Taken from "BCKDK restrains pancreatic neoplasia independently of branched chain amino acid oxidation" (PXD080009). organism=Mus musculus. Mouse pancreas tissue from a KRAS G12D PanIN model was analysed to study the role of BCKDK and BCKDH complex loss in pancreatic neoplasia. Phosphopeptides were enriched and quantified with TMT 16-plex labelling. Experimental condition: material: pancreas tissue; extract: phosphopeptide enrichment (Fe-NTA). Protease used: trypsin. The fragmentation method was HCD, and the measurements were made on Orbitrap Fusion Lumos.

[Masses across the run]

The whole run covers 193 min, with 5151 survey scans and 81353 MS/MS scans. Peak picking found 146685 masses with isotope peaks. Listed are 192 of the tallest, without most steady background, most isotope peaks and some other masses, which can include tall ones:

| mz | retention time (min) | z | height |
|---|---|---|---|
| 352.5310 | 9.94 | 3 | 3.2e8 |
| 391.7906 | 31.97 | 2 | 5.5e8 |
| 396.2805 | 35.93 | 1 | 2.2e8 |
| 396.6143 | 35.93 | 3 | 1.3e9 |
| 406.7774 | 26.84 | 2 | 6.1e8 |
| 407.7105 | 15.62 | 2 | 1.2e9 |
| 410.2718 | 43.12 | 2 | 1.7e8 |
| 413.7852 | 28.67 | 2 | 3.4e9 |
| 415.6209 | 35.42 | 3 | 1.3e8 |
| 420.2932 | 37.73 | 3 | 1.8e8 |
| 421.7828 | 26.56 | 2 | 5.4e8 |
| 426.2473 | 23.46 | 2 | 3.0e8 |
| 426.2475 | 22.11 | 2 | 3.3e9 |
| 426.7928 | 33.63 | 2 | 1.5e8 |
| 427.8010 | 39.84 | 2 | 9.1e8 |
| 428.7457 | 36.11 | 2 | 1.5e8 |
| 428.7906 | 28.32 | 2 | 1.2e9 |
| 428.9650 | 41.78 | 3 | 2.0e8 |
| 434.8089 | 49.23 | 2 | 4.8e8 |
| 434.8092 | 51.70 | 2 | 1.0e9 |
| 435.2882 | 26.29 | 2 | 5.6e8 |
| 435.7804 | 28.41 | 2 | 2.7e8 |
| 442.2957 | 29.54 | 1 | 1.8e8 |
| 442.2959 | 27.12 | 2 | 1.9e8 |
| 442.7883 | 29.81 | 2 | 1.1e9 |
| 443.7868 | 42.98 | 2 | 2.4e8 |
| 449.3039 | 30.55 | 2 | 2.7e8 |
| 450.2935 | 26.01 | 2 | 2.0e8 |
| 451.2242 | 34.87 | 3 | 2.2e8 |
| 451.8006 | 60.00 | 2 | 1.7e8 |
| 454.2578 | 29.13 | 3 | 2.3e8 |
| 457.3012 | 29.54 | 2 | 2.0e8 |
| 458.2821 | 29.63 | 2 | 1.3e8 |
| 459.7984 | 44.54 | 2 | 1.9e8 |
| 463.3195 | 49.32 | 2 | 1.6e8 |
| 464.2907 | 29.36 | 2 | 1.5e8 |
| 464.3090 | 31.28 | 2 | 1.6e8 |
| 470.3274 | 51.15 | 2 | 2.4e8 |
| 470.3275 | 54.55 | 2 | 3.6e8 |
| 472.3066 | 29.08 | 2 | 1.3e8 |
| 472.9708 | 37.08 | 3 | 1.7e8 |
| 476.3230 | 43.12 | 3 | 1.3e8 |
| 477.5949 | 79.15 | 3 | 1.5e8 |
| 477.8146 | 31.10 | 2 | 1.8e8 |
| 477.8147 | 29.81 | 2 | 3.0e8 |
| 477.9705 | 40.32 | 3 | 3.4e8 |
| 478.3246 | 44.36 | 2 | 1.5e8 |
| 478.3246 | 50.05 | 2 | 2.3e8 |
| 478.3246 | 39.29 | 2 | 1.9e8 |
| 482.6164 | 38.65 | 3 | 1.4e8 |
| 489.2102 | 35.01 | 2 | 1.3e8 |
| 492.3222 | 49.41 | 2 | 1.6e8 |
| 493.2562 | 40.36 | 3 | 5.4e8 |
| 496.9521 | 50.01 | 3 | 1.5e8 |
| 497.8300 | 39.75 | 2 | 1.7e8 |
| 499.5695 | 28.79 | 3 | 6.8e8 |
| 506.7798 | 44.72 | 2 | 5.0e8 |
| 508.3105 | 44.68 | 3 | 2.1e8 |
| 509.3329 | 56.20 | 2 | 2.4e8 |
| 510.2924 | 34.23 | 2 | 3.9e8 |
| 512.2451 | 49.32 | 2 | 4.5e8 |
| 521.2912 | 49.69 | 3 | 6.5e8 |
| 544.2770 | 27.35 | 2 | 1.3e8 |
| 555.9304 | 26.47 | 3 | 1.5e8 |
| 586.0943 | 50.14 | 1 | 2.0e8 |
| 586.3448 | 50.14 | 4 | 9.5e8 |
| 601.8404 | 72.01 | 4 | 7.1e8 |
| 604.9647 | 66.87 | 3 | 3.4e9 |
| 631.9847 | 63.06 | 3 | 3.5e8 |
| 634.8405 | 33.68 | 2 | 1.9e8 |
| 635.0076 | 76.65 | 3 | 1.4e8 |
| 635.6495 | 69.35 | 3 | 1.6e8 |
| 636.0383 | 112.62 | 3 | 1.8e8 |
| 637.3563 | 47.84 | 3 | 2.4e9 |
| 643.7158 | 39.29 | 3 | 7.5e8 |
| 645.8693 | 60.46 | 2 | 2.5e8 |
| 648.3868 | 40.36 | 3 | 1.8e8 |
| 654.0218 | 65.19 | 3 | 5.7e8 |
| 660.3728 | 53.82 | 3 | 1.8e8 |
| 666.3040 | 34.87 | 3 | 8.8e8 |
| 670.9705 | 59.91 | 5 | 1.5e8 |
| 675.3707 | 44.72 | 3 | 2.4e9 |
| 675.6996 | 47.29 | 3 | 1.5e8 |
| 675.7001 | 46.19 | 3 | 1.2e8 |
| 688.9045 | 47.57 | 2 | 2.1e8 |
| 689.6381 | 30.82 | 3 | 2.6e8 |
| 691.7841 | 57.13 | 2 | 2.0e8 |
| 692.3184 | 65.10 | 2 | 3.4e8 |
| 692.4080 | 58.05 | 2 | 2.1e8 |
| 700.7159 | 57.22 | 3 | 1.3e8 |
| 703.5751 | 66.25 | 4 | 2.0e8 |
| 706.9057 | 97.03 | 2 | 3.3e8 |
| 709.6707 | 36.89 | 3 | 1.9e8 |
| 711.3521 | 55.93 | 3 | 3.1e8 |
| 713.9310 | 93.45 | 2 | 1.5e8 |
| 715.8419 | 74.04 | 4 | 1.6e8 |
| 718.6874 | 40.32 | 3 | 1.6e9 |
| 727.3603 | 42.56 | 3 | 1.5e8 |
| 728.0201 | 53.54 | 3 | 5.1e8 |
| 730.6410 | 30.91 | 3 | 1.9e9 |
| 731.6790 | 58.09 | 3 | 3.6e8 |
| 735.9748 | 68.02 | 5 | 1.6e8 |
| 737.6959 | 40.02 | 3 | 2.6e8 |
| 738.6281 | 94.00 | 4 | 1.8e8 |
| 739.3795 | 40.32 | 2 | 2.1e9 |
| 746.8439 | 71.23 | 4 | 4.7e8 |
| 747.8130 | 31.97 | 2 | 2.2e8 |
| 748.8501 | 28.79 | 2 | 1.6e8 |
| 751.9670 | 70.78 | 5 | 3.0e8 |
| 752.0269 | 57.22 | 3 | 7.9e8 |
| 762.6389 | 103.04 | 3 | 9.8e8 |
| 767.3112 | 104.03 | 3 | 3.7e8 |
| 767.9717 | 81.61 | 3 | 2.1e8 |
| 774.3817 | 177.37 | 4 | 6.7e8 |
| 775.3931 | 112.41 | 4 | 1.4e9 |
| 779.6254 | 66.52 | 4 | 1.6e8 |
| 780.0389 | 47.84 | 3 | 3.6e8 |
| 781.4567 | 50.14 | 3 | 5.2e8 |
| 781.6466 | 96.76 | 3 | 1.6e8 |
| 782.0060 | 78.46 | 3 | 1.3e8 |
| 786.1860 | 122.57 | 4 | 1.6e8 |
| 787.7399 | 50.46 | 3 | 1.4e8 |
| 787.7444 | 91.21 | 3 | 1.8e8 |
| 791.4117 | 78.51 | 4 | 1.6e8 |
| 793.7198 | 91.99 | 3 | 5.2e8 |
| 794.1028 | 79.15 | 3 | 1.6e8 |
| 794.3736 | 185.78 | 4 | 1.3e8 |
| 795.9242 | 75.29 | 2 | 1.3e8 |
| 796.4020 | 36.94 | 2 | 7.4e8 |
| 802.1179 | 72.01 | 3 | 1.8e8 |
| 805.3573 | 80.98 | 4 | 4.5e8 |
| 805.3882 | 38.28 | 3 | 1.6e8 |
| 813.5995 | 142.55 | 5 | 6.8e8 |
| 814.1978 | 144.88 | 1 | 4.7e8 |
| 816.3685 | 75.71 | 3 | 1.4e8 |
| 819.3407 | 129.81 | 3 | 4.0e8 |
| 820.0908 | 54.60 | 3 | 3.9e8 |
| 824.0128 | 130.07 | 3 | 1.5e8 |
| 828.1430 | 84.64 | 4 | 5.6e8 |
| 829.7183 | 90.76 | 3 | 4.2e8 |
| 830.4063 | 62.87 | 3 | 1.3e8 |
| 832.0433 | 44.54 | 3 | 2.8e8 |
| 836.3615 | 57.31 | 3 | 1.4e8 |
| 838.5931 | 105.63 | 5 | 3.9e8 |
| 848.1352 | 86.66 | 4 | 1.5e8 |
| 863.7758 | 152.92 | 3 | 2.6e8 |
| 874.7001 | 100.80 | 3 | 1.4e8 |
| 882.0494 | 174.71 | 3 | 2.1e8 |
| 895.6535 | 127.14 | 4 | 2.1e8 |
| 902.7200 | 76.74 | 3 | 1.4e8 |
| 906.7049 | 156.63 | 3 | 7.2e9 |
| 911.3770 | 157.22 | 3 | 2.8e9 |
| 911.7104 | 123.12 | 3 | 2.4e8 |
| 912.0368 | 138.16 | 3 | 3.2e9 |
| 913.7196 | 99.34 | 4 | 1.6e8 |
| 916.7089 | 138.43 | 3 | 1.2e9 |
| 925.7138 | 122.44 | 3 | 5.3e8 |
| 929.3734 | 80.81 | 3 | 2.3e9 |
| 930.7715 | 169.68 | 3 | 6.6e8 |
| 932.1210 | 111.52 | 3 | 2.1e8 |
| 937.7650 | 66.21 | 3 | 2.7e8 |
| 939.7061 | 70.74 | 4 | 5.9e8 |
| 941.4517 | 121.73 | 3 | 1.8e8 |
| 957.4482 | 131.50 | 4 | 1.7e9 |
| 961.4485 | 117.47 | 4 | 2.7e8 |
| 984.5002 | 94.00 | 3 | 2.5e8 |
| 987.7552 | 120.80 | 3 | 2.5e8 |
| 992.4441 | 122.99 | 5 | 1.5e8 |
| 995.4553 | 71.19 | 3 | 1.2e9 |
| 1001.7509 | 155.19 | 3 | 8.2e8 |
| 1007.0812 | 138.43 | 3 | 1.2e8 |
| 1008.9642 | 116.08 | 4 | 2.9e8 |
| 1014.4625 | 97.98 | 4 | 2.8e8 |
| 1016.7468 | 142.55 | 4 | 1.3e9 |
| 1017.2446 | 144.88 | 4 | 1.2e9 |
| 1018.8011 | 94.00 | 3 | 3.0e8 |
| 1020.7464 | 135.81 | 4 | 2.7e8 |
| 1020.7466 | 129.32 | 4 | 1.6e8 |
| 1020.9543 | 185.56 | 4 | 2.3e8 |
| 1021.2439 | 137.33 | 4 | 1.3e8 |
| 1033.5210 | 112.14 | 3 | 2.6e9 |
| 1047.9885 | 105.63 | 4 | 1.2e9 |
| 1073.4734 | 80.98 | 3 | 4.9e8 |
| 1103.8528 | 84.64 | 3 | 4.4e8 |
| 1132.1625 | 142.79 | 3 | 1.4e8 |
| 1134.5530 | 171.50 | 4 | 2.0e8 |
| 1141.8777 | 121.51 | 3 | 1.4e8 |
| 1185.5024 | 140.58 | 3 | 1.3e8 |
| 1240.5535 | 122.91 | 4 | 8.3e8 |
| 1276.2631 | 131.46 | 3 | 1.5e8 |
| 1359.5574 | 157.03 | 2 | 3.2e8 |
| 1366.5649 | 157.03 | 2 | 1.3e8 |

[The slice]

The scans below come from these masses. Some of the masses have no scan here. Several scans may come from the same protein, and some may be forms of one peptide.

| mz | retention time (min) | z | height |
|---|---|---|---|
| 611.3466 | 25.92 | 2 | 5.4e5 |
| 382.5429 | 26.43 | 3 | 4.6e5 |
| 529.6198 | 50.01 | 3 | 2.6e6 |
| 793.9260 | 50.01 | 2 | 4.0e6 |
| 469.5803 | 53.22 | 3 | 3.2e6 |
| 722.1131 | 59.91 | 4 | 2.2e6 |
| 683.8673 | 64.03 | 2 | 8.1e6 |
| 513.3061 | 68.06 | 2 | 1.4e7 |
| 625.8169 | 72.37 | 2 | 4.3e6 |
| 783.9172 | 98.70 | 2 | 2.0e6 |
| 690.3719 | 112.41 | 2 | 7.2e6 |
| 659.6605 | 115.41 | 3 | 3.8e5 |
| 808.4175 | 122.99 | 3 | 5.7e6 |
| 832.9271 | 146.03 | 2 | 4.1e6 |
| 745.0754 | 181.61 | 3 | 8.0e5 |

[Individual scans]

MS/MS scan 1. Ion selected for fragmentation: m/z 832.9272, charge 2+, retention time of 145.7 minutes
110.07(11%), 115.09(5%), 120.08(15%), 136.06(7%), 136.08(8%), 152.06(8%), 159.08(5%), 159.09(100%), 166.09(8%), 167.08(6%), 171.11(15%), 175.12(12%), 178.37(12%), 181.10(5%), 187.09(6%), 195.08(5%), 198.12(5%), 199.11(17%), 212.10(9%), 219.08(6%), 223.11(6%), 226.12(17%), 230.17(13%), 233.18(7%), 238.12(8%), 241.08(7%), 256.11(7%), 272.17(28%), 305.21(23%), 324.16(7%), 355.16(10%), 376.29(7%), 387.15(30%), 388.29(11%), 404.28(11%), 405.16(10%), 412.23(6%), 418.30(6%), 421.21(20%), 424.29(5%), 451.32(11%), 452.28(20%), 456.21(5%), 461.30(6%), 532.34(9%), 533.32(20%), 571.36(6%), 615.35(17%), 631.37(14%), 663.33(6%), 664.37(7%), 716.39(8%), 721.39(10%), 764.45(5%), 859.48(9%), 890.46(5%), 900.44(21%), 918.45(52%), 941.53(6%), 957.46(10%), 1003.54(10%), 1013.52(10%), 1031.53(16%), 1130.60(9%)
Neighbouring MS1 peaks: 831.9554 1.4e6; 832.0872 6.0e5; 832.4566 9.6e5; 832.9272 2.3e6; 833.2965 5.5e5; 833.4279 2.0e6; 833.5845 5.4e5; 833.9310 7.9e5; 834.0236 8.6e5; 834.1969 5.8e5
Peptide call: [TMTpro]-FYTDSIVNPTGF (confident)
Source protein: Pancreatic triacylglycerol lipase (Pnlip, Q6P8U6)
Fragment annotation: {"918.45": "b5", "305.21": "tag ion", "900.44": "b5-18", "452.28": "b1", "421.21": "y4", "615.35": "b2", "1031.53": "b6", "120.08": "imm. F", "1003.54": "a6", "1013.52": "b6-18", "1130.60": "b7", "166.09": "y1", "716.39": "b3", "136.08": "imm. Y", "324.16": "y3", "223.11": "y2", "890.46": "a5", "424.29": "a1"}

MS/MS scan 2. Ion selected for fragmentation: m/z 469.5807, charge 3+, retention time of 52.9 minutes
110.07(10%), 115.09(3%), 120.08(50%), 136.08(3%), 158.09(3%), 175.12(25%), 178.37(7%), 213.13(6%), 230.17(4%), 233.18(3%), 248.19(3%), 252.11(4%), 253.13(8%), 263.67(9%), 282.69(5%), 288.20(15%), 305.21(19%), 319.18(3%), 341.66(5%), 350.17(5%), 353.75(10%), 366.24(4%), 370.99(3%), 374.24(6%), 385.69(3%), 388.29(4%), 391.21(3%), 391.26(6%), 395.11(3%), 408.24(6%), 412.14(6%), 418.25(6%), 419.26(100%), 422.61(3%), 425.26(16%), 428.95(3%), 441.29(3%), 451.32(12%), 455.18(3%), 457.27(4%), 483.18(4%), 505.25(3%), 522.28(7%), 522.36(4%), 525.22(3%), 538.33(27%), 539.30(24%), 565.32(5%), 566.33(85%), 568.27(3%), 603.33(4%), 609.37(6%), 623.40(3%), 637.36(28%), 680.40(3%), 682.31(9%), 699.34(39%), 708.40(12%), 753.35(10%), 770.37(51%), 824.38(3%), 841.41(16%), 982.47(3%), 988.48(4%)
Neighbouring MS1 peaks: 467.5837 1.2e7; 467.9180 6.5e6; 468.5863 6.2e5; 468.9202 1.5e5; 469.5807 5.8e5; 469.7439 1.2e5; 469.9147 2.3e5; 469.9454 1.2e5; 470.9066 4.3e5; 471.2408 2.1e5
Peptide call: [TMTpro]-NFAAC[Carbamidomethyl]NHLR (confident)
Source protein: Pancreatic triacylglycerol lipase (Pnlip, Q6P8U6) (or a close relative)
Fragment annotation: {"419.26": "b1", "566.33": "b2", "770.37": "y6", "120.08": "imm. F", "699.34": "y5", "637.36": "b3", "538.33": "a2", "175.12": "y1", "539.30": "y4", "305.21": "tag ion", "425.26": "y3", "841.41": "y7", "288.20": "y2", "708.40": "b4", "753.35": "y6-17", "110.07": "imm. H", "682.31": "y5-17", "522.28": "y4-17", "408.24": "y3-17", "391.26": "a1", "213.13": "y3^2", "412.14": "internal-C[Carbamidomethyl]NH", "609.37": "a3", "350.17": "y5^2", "341.66": "y5-17^2", "988.48": "y8", "483.18": "internal-AC[Carbamidomethyl]NH", "252.11": "internal-NH", "385.69": "y6^2", "525.22": "internal-C[Carbamidomethyl]NHL", "680.40": "a4", "824.38": "y7-17", "982.47": "b6", "158.09": "y1-17"}

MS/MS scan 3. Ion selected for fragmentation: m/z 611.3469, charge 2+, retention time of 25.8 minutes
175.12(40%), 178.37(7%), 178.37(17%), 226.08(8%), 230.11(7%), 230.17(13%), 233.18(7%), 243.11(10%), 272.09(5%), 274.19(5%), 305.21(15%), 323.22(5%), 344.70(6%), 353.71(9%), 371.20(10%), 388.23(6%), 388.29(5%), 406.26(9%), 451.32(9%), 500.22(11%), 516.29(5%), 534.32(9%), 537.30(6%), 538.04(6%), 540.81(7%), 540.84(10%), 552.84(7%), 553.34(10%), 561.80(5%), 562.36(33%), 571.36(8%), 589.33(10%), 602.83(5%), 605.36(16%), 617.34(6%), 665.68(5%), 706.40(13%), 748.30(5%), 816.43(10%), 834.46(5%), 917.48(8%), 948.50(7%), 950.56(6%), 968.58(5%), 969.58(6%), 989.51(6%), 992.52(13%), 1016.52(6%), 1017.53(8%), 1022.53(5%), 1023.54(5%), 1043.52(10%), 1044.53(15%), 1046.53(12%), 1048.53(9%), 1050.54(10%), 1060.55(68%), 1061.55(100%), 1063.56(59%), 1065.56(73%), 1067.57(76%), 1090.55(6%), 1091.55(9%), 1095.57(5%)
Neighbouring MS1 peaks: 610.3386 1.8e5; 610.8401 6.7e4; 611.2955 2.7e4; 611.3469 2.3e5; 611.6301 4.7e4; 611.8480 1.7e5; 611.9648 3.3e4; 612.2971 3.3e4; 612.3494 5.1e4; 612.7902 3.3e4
Peptide call: [TMTpro]-TQATQNVR (confident)
Source protein: Pancreatic triacylglycerol lipase (Pnlip, Q6P8U6)
Fragment annotation: {"175.12": "y1", "605.36": "b3", "305.21": "tag ion", "706.40": "b4", "371.20": "y3-17", "816.43": "y7", "406.26": "b1", "534.32": "b2", "948.50": "b6", "617.34": "y5", "388.23": "y3", "834.46": "b5", "516.29": "y4", "274.19": "y2", "602.83": "prec-17^2"}

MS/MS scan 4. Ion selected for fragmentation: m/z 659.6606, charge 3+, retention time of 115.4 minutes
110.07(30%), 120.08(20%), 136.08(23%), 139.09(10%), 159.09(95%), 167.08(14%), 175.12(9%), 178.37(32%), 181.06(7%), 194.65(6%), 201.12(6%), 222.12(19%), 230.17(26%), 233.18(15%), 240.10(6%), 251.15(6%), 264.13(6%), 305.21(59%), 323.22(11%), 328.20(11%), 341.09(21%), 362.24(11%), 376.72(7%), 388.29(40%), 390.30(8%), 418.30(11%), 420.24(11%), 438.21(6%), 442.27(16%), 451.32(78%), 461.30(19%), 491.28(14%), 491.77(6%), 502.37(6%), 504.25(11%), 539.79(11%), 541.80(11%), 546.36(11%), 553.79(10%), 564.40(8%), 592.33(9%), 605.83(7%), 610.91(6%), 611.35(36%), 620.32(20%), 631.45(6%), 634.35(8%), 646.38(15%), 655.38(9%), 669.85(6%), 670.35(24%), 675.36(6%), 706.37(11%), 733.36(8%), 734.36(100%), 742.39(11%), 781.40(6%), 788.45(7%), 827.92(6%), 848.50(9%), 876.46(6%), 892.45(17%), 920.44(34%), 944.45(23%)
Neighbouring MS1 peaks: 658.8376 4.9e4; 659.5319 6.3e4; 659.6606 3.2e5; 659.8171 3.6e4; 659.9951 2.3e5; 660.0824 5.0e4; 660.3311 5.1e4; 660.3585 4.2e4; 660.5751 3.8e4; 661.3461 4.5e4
Peptide call: [TMTpro]-GEENWLSDMC[Carbamidomethyl]K[TMTpro] (confident)
Source protein: Pancreatic triacylglycerol lipase (Pnlip, Q6P8U6)
Fragment annotation: {"734.36": "b4", "159.09": "imm. W", "451.32": "y1", "305.21": "tag ion", "611.35": "y2", "920.44": "b5", "944.45": "y5", "620.32": "b3", "892.45": "a5", "491.28": "b2", "706.37": "a4", "742.39": "y3", "362.24": "b1", "592.33": "a3"}

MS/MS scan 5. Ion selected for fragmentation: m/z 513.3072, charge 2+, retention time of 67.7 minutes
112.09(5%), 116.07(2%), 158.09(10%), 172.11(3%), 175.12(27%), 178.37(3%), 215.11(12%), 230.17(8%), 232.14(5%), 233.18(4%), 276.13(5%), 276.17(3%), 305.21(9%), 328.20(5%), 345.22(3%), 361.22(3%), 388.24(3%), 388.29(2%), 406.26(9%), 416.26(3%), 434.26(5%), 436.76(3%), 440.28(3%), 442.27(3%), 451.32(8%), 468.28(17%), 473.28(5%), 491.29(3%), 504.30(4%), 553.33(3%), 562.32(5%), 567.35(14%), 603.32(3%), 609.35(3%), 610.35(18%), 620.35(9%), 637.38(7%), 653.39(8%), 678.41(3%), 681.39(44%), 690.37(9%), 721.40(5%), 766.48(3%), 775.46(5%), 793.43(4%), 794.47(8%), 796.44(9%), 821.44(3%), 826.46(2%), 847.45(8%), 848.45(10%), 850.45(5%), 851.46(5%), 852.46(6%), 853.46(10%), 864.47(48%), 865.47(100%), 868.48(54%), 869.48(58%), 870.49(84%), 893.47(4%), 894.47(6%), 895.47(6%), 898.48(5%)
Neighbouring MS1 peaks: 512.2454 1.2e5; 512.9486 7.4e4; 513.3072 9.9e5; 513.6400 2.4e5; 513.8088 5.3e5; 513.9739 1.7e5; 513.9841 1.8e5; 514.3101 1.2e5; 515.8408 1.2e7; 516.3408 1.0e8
Peptide call: [TMTpro]-TFGAIGR (confident)
Source protein: Pancreatic triacylglycerol lipase (Pnlip, Q6P8U6)
Fragment annotation: {"681.39": "b4", "175.12": "y1", "610.35": "b3", "215.11": "y2-17", "158.09": "y1-17", "620.35": "y6", "406.26": "b1", "305.21": "tag ion", "794.47": "b5", "653.39": "a4", "232.14": "y2", "473.28": "y5", "276.13": "internal-FGA", "328.20": "y3-17", "112.09": "imm. R-17", "504.30": "prec-18^2", "553.33": "b2", "345.22": "y3", "416.26": "y4", "766.48": "a5", "603.32": "y6-17"}

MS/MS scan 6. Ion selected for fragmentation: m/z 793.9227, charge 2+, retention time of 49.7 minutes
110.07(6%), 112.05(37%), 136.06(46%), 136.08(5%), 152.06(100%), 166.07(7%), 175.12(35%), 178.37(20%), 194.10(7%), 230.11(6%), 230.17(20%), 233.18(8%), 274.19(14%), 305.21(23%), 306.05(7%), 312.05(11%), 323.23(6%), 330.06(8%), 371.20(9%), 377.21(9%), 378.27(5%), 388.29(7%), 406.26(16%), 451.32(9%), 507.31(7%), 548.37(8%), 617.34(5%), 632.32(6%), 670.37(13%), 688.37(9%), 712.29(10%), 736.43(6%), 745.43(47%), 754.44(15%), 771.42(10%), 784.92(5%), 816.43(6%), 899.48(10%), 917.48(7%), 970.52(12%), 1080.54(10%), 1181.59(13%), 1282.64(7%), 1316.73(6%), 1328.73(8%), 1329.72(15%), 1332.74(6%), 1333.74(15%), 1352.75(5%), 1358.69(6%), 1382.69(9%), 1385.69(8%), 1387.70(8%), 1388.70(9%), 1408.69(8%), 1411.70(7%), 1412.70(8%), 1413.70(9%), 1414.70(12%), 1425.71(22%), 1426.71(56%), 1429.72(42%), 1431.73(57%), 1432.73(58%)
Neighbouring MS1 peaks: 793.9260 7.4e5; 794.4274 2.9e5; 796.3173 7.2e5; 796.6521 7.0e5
Compared with scan 3, the neutral mass is about 365.15 Da heavier. Recurring here: scan 3's b1, y1, y2, y5 and y7. Moved by the same mass: scan 3's b2 to 899.48 (b5 here), b3 to 970.52 (b6 here).
Peptide call: [TMTpro]-TTYTQATQNVR (confident)
Source protein: Pancreatic triacylglycerol lipase (Pnlip, Q6P8U6)
Fragment annotation: {"175.12": "y1", "305.21": "tag ion", "406.26": "b1", "274.19": "y2", "670.37": "b3", "1181.59": "y10", "970.52": "b6", "771.42": "b4", "899.48": "b5", "1080.54": "y9", "688.37": "y6", "371.20": "y3-17", "917.48": "y8", "507.31": "b2", "816.43": "y7", "617.34": "y5", "378.27": "a1", "136.08": "imm. Y", "784.92": "prec-18^2"}

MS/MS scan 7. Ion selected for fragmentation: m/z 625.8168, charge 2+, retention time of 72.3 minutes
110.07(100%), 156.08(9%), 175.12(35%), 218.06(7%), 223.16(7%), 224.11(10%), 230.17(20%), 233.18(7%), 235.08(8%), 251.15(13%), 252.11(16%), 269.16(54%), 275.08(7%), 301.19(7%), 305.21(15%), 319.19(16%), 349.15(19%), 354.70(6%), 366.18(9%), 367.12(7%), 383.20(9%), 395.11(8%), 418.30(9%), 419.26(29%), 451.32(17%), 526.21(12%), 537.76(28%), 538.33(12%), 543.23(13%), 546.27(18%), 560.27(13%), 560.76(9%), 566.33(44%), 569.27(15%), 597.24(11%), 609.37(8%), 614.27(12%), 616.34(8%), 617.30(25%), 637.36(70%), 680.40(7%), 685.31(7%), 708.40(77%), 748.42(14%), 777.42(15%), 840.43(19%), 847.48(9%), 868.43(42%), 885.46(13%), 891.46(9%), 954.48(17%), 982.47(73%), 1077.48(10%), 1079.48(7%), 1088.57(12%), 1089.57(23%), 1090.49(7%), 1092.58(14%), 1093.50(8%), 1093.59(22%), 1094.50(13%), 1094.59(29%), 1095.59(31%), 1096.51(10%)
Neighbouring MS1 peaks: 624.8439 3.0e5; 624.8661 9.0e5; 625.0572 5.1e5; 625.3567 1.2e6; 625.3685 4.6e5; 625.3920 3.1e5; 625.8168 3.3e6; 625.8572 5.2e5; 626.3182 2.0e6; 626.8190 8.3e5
Relative to scan 2, this peptide measures about 156.10 Da lighter. Recurring here: that scan's b1, b2, b3, b4 and b6. Shifted by that mass: scan 2's y3 to 269.16 (y2 here), y4 to 383.20 (y3 here), y5 to 543.23 (y4 here), y6 to 614.27 (y5 here), y7 to 685.31 (y6 here).
Peptide call: [TMTpro]-NFAAC[Carbamidomethyl]NHL (confident)
Source protein: Pancreatic triacylglycerol lipase (Pnlip, Q6P8U6) (or a close relative)
Fragment annotation: {"110.07": "imm. H", "708.40": "b4", "982.47": "b6", "637.36": "b3", "269.16": "y2", "566.33": "b2", "868.43": "b5", "419.26": "b1", "617.30": "prec-17^2", "840.43": "a5", "954.48": "a6", "252.11": "internal-NH", "305.21": "tag ion", "543.23": "y4", "251.15": "y2-18", "560.27": "b7^2", "614.27": "y5", "538.33": "a2", "526.21": "y4-17", "597.24": "y5-17", "224.11": "internal-NH-28", "383.20": "y3", "366.18": "y3-17", "609.37": "a3", "680.40": "a4", "275.08": "internal-C[Carbamidomethyl]N", "685.31": "y6"}

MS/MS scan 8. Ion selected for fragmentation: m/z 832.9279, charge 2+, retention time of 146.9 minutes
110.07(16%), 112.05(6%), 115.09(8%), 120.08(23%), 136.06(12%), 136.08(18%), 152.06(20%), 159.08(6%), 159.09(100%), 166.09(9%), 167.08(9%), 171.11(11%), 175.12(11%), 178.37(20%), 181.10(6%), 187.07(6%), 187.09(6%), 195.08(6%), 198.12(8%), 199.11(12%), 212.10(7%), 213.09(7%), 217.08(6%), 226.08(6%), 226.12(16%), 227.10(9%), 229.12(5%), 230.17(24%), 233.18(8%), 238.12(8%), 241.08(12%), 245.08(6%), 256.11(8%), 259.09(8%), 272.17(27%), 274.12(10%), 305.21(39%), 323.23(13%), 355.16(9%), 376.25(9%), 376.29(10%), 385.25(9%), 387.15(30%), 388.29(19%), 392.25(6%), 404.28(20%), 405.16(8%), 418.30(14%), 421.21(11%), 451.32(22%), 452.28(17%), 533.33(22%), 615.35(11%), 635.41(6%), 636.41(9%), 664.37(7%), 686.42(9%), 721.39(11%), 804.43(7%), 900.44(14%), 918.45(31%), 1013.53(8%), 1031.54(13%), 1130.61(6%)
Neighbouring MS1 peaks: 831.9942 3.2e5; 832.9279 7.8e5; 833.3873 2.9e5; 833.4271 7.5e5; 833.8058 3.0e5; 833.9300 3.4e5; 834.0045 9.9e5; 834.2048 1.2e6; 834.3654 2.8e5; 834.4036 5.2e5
Same precursor as scan 1. The peaks in common include that scan's b1, b2, b5, b6, b7, y1 and y4.
Peptide call: [TMTpro]-FYTDSIVNPTGF (confident)
Source protein: Pancreatic triacylglycerol lipase (Pnlip, Q6P8U6)
Fragment annotation: {"305.21": "tag ion", "918.45": "b5", "120.08": "imm. F", "136.08": "imm. Y", "452.28": "b1", "900.44": "b5-18", "1031.54": "b6", "421.21": "y4", "615.35": "b2", "166.09": "y1", "1013.53": "b6-18", "1130.61": "b7"}

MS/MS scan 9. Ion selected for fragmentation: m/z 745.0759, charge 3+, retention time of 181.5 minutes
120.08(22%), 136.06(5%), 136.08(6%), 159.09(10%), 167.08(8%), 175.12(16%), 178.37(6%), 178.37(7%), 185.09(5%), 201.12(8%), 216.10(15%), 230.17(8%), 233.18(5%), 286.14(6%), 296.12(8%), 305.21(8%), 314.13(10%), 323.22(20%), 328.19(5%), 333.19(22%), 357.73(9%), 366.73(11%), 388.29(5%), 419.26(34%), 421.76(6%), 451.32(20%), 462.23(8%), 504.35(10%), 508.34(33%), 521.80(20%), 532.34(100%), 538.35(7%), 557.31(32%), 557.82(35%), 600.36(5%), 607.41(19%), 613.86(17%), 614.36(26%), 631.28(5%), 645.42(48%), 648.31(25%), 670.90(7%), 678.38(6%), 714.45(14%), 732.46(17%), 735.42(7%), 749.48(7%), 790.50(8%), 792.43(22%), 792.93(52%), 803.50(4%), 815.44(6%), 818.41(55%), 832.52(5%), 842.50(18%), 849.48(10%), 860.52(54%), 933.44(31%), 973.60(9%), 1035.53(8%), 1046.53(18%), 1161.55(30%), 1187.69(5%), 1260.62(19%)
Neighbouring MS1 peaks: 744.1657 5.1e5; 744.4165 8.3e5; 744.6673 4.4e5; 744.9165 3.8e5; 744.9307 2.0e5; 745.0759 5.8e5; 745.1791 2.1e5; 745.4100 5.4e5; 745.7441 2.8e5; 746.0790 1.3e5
Peptide call: [TMTpro]-NILSQIVDIDGIWEGTR (confident)
Source protein: Pancreatic triacylglycerol lipase (Pnlip, Q6P8U6)
Fragment annotation: {"532.34": "b2", "818.41": "y7", "860.52": "b5", "645.42": "b3", "419.26": "b1", "933.44": "y8", "1161.55": "y10", "648.31": "y5", "333.19": "y3", "1260.62": "y11", "1046.53": "y9", "842.50": "b5-18", "732.46": "b4", "175.12": "y1", "216.10": "internal-SQ", "714.45": "b4-18", "159.09": "imm. W", "504.35": "a2", "973.60": "b6", "462.23": "y4", "305.21": "tag ion", "201.12": "internal-LS", "286.14": "internal-IDG", "1187.69": "b8", "832.52": "a5", "328.19": "internal-IVD", "631.28": "y5-17"}

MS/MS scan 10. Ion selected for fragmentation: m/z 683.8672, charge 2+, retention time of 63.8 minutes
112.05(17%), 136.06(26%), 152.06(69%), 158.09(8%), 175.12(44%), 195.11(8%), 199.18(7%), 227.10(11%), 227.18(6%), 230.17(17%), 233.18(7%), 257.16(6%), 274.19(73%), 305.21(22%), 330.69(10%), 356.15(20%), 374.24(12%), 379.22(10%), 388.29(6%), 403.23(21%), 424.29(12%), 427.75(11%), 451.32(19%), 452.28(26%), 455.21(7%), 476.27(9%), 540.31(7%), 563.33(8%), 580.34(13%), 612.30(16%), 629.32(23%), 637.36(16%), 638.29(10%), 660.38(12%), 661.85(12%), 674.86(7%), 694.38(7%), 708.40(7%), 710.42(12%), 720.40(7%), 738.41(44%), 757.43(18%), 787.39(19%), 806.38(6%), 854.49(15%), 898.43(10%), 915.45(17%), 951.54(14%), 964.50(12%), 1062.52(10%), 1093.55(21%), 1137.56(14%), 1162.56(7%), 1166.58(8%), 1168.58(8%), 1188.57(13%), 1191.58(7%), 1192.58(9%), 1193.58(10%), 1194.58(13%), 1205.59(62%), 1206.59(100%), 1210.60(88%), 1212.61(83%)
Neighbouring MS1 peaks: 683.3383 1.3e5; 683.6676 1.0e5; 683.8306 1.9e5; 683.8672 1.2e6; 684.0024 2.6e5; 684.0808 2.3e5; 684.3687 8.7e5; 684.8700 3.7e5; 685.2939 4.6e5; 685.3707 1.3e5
Peptide call: [TMTpro]-FQGTPEEVR (confident)
Source protein: Pancreatic triacylglycerol lipase (Pnlip, Q6P8U6)
Fragment annotation: {"274.19": "y2", "738.41": "b4", "175.12": "y1", "452.28": "b1", "629.32": "y5", "305.21": "tag ion", "1093.55": "b7", "403.23": "y3", "356.15": "internal-PEE", "787.39": "y7", "915.45": "y8", "612.30": "y5-17", "637.36": "b3", "580.34": "b2", "964.50": "b6", "424.29": "a1", "710.42": "a4", "898.43": "y8-17", "158.09": "y1-17", "455.21": "internal-PEEV", "674.86": "prec-18^2", "720.40": "b4-18", "257.16": "y2-17"}

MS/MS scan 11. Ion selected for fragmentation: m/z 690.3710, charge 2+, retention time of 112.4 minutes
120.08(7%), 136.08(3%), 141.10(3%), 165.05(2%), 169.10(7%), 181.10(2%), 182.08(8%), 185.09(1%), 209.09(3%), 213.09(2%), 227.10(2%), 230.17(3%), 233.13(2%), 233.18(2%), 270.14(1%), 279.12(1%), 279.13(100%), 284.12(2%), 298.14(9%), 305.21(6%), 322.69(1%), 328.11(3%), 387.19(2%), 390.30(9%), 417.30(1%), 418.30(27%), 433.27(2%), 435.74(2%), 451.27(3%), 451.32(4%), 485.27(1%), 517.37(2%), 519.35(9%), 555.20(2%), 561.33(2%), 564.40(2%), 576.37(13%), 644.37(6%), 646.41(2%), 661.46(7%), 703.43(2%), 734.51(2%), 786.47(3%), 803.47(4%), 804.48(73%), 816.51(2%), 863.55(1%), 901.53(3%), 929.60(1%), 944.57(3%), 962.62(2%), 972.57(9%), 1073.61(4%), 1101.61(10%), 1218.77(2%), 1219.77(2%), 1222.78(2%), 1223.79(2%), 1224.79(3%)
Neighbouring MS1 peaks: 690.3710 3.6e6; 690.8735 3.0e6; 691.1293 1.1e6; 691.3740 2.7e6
Peptide call: [TMTpro]-ITGLDPAEPY (confident)
Source protein: Pancreatic triacylglycerol lipase (Pnlip, Q6P8U6)
Fragment annotation: {"279.13": "y2", "804.48": "b5", "418.30": "b1", "576.37": "b3", "1101.61": "b8", "298.14": "internal-PAE", "519.35": "b2", "390.30": "a1", "972.57": "b7", "182.08": "y1", "169.10": "internal-PA", "305.21": "tag ion", "1073.61": "a8", "944.57": "a7", "141.10": "internal-PA-28", "136.08": "imm. Y", "786.47": "b5-18", "209.09": "internal-EP-18", "901.53": "b6", "213.09": "internal-DP", "387.19": "internal-TGLD", "227.10": "internal-EP", "284.12": "internal-DPA", "185.09": "internal-DP-28"}

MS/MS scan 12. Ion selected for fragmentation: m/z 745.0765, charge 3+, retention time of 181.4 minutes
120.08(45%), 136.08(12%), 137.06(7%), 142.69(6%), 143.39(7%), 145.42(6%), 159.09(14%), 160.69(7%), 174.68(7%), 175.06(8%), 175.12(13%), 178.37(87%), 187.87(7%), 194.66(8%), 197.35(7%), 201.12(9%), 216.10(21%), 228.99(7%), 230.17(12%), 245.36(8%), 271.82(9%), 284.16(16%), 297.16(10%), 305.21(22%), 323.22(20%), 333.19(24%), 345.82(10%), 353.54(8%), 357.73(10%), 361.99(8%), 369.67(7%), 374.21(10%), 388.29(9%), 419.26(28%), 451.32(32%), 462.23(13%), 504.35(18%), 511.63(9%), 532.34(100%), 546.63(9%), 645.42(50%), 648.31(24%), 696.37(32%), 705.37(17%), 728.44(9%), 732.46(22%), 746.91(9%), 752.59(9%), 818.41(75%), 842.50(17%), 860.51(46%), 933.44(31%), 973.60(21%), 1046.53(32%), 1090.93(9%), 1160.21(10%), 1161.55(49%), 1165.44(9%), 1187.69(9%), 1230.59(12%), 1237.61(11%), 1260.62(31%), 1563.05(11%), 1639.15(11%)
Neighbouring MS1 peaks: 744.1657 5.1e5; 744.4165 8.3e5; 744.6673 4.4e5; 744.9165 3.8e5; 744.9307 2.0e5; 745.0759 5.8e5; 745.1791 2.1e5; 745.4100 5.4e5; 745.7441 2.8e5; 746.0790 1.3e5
Same precursor as scan 9 and at about the same time. Shared peaks include that scan's y3, y4, y5, y7, y8, y9, y10 and y11.
Peptide call: [TMTpro]-NILSQIVDIDGIWEGTR (confident)
Source protein: Pancreatic triacylglycerol lipase (Pnlip, Q6P8U6)
Fragment annotation: {"532.34": "b2", "818.41": "y7", "645.42": "b3", "1161.55": "y10", "860.51": "b5", "1046.53": "y9", "1260.62": "y11", "933.44": "y8", "419.26": "b1", "648.31": "y5", "333.19": "y3", "732.46": "b4", "305.21": "tag ion", "973.60": "b6", "216.10": "internal-SQ", "504.35": "a2", "842.50": "b5-18", "159.09": "imm. W", "462.23": "y4", "175.12": "y1", "1187.69": "b8", "201.12": "internal-LS"}

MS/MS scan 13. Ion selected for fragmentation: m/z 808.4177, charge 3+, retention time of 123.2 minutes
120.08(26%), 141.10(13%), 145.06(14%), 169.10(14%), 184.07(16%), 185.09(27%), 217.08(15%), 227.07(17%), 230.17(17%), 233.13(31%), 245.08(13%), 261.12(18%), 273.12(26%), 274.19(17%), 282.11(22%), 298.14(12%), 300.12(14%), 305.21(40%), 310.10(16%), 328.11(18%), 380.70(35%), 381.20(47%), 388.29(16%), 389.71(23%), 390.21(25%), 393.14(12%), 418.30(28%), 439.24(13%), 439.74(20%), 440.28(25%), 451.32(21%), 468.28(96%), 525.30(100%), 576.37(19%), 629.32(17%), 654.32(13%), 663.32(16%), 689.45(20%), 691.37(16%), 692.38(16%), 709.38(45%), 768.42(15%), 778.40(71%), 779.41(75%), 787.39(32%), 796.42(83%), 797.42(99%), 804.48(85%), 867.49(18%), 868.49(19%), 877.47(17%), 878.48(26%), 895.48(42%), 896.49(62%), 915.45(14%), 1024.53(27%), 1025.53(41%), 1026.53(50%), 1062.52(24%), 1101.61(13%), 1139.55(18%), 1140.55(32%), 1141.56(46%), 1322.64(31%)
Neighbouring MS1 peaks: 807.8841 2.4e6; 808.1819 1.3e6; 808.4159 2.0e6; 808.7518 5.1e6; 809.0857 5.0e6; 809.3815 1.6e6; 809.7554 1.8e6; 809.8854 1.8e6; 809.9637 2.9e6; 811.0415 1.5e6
Compared with scan 11, the neutral mass is about 1043.50 Da heavier. Shared peaks include scan 11's b1, b3, b5 and b8. Moved by the same mass: that scan's y2 to 1322.64 (y11 here).
Peptide call: [TMTpro]-ITGLDPAEPYFQGTPEEVR (confident)
Source protein: Pancreatic triacylglycerol lipase (Pnlip, Q6P8U6)
Fragment annotation: {"804.48": "b5", "305.21": "tag ion", "787.39": "y7", "1322.64": "y11", "418.30": "b1", "120.08": "imm. F", "1062.52": "y9", "689.45": "b4", "576.37": "b3", "629.32": "y5", "274.19": "y2", "915.45": "y8", "1101.61": "b8"}

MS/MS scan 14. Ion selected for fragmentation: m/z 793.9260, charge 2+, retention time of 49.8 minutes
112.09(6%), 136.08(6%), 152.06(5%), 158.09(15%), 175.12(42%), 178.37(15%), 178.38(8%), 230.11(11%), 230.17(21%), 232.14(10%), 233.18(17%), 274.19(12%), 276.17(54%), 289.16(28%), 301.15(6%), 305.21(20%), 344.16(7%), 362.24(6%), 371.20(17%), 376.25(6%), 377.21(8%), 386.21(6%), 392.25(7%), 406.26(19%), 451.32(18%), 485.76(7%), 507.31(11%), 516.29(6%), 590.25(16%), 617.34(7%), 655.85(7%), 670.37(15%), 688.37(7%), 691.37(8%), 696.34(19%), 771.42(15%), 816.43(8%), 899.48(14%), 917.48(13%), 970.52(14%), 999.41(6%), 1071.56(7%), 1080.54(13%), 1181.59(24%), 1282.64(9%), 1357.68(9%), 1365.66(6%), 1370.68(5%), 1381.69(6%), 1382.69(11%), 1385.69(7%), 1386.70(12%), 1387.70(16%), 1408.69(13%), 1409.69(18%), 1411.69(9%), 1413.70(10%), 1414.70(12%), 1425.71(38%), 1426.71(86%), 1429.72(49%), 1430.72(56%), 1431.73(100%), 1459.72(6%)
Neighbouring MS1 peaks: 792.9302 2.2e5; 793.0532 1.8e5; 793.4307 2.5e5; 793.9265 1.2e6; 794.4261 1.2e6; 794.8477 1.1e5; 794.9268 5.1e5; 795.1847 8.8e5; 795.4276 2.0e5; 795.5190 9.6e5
Same precursor as scan 6 and at about the same time. Shared peaks include scan 6's y1, y2, y5, y6, y7, y8, y9 and y10.
Peptide call: [TMTpro]-TTYTQATQNVR (confident)
Source protein: Pancreatic triacylglycerol lipase (Pnlip, Q6P8U6)
Fragment annotation: {"175.12": "y1", "1181.59": "y10", "305.21": "tag ion", "406.26": "b1", "371.20": "y3-17", "670.37": "b3", "771.42": "b4", "158.09": "y1-17", "970.52": "b6", "899.48": "b5", "1080.54": "y9", "917.48": "y8", "274.19": "y2", "507.31": "b2", "816.43": "y7", "1071.56": "b7", "688.37": "y6", "617.34": "y5", "344.16": "internal-TQN", "112.09": "imm. R-17", "516.29": "y4", "301.15": "internal-TQA", "136.08": "imm. Y"}

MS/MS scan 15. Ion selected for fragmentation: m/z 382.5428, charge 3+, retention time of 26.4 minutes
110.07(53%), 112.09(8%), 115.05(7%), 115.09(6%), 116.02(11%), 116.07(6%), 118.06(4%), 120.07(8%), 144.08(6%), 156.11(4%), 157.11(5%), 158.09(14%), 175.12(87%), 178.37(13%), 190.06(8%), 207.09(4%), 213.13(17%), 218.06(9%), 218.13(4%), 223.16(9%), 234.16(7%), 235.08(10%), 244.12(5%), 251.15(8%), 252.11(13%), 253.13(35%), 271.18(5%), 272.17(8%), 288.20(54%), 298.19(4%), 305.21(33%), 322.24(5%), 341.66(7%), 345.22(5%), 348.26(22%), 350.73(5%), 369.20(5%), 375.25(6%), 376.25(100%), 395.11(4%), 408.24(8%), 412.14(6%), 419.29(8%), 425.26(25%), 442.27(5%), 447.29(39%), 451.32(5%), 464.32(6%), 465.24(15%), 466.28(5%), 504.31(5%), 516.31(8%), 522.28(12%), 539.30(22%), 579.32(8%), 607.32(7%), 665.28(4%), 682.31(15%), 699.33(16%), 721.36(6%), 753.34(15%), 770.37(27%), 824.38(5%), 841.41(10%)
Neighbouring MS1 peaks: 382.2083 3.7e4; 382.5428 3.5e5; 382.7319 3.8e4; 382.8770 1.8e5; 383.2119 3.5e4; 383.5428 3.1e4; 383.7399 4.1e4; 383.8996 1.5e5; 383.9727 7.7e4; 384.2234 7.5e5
Relative to scan 2, the neutral mass is about 261.11 Da lighter. Shared peaks include scan 2's y1, y2, y3, y3^2, y4, y5 and y6. Shifted by that mass: scan 2's b3 to 376.25 (b1 here), b4 to 447.29 (b2 here), b6 to 721.36 (b4 here).
Peptide call: [TMTpro]-AAC[Carbamidomethyl]NHLR (confident)
Source protein: Pancreatic triacylglycerol lipase (Pnlip, Q6P8U6) (or a close relative)
Fragment annotation: {"376.25": "b1", "175.12": "y1", "288.20": "y2", "110.07": "imm. H", "447.29": "b2", "305.21": "tag ion", "770.37": "y6", "425.26": "y3", "348.26": "a1", "539.30": "y4", "213.13": "y3^2", "699.33": "y5", "682.31": "y5-17", "753.34": "y6-17", "158.09": "y1-17", "252.11": "internal-NH", "522.28": "y4-17", "223.16": "internal-HL-28", "419.29": "a2", "112.09": "imm. R-17", "251.15": "internal-HL", "579.32": "a3", "408.24": "y3-17", "607.32": "b3", "341.66": "y5-17^2", "412.14": "internal-C[Carbamidomethyl]NH", "721.36": "b4", "157.11": "y1-18", "271.18": "y2-17"}

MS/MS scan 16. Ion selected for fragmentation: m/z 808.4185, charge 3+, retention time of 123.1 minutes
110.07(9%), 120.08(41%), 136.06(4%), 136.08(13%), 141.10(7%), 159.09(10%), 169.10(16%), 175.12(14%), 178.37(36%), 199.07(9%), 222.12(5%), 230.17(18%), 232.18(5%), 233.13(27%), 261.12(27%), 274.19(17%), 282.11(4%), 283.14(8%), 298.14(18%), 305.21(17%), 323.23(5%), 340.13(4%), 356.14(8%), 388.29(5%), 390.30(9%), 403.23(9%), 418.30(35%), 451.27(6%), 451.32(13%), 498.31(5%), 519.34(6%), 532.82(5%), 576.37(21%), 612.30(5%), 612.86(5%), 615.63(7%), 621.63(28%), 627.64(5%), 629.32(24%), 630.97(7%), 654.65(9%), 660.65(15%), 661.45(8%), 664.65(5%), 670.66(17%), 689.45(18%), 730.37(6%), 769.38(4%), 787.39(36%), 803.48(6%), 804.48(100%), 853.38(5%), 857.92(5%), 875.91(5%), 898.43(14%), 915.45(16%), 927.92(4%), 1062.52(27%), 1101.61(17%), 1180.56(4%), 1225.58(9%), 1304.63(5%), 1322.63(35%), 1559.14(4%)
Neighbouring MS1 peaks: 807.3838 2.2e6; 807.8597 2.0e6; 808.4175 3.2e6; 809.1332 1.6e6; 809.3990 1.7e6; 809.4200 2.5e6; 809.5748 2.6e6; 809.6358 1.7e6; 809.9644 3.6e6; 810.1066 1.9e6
Same precursor as scan 13 and at about the same time. Shared peaks include scan 13's b5, b8, y2, y5, y7, y8, y9 and y11.
Peptide call: [TMTpro]-ITGLDPAEPYFQGTPEEVR (confident)
Source protein: Pancreatic triacylglycerol lipase (Pnlip, Q6P8U6)
Fragment annotation: {"804.48": "b5", "120.08": "imm. F", "787.39": "y7", "1322.63": "y11", "418.30": "b1", "261.12": "internal-PY", "1062.52": "y9", "233.13": "internal-PY-28", "629.32": "y5", "576.37": "b3", "298.14": "internal-PAE", "689.45": "b4", "305.21": "tag ion", "274.19": "y2", "1101.61": "b8", "915.45": "y8", "169.10": "internal-PA", "175.12": "y1", "898.43": "y8-17", "136.08": "imm. Y", "1225.58": "y10", "403.23": "y3", "390.30": "a1", "356.14": "internal-PEE", "661.45": "a4", "141.10": "internal-PA-28", "730.37": "y6", "519.34": "b2", "612.30": "y5-17", "1304.63": "y11-18", "769.38": "y7-18"}

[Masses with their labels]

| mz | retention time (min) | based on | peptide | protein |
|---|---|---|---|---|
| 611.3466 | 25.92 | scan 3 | [TMTpro]-TQATQNVR | Pnlip |
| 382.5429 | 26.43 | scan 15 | [TMTpro]-AAC[Carbamidomethyl]NHLR | Pnlip (or a close relative) |
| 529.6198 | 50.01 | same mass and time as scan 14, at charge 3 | [TMTpro]-TTYTQATQNVR | Pnlip |
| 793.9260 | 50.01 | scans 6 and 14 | [TMTpro]-TTYTQATQNVR | Pnlip |
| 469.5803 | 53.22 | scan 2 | [TMTpro]-NFAAC[Carbamidomethyl]NHLR | Pnlip (or a close relative) |
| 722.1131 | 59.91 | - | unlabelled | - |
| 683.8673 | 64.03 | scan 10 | [TMTpro]-FQGTPEEVR | Pnlip |
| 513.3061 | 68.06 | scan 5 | [TMTpro]-TFGAIGR | Pnlip |
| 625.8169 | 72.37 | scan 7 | [TMTpro]-NFAAC[Carbamidomethyl]NHL | Pnlip (or a close relative) |
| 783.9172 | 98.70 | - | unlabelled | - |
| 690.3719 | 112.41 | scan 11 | [TMTpro]-ITGLDPAEPY | Pnlip |
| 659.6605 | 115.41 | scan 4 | [TMTpro]-GEENWLSDMC[Carbamidomethyl]K[TMTpro] | Pnlip |
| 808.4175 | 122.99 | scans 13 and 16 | [TMTpro]-ITGLDPAEPYFQGTPEEVR | Pnlip |
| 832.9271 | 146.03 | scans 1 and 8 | [TMTpro]-FYTDSIVNPTGF | Pnlip |
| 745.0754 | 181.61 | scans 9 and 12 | [TMTpro]-NILSQIVDIDGIWEGTR | Pnlip |

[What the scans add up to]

- Scans 1, 2, 3, 4, 5, 6, 7, 8, 9, 10, 11, 12, 13, 14, 15 and 16: 12 peptides of Pancreatic triacylglycerol lipase (Pnlip, Q6P8U6). These scans cover residues 98-108, 129-139, 182-207, 257-282 and 286-297 of its 465 residues. 3 of the peptides could also come from a close relative.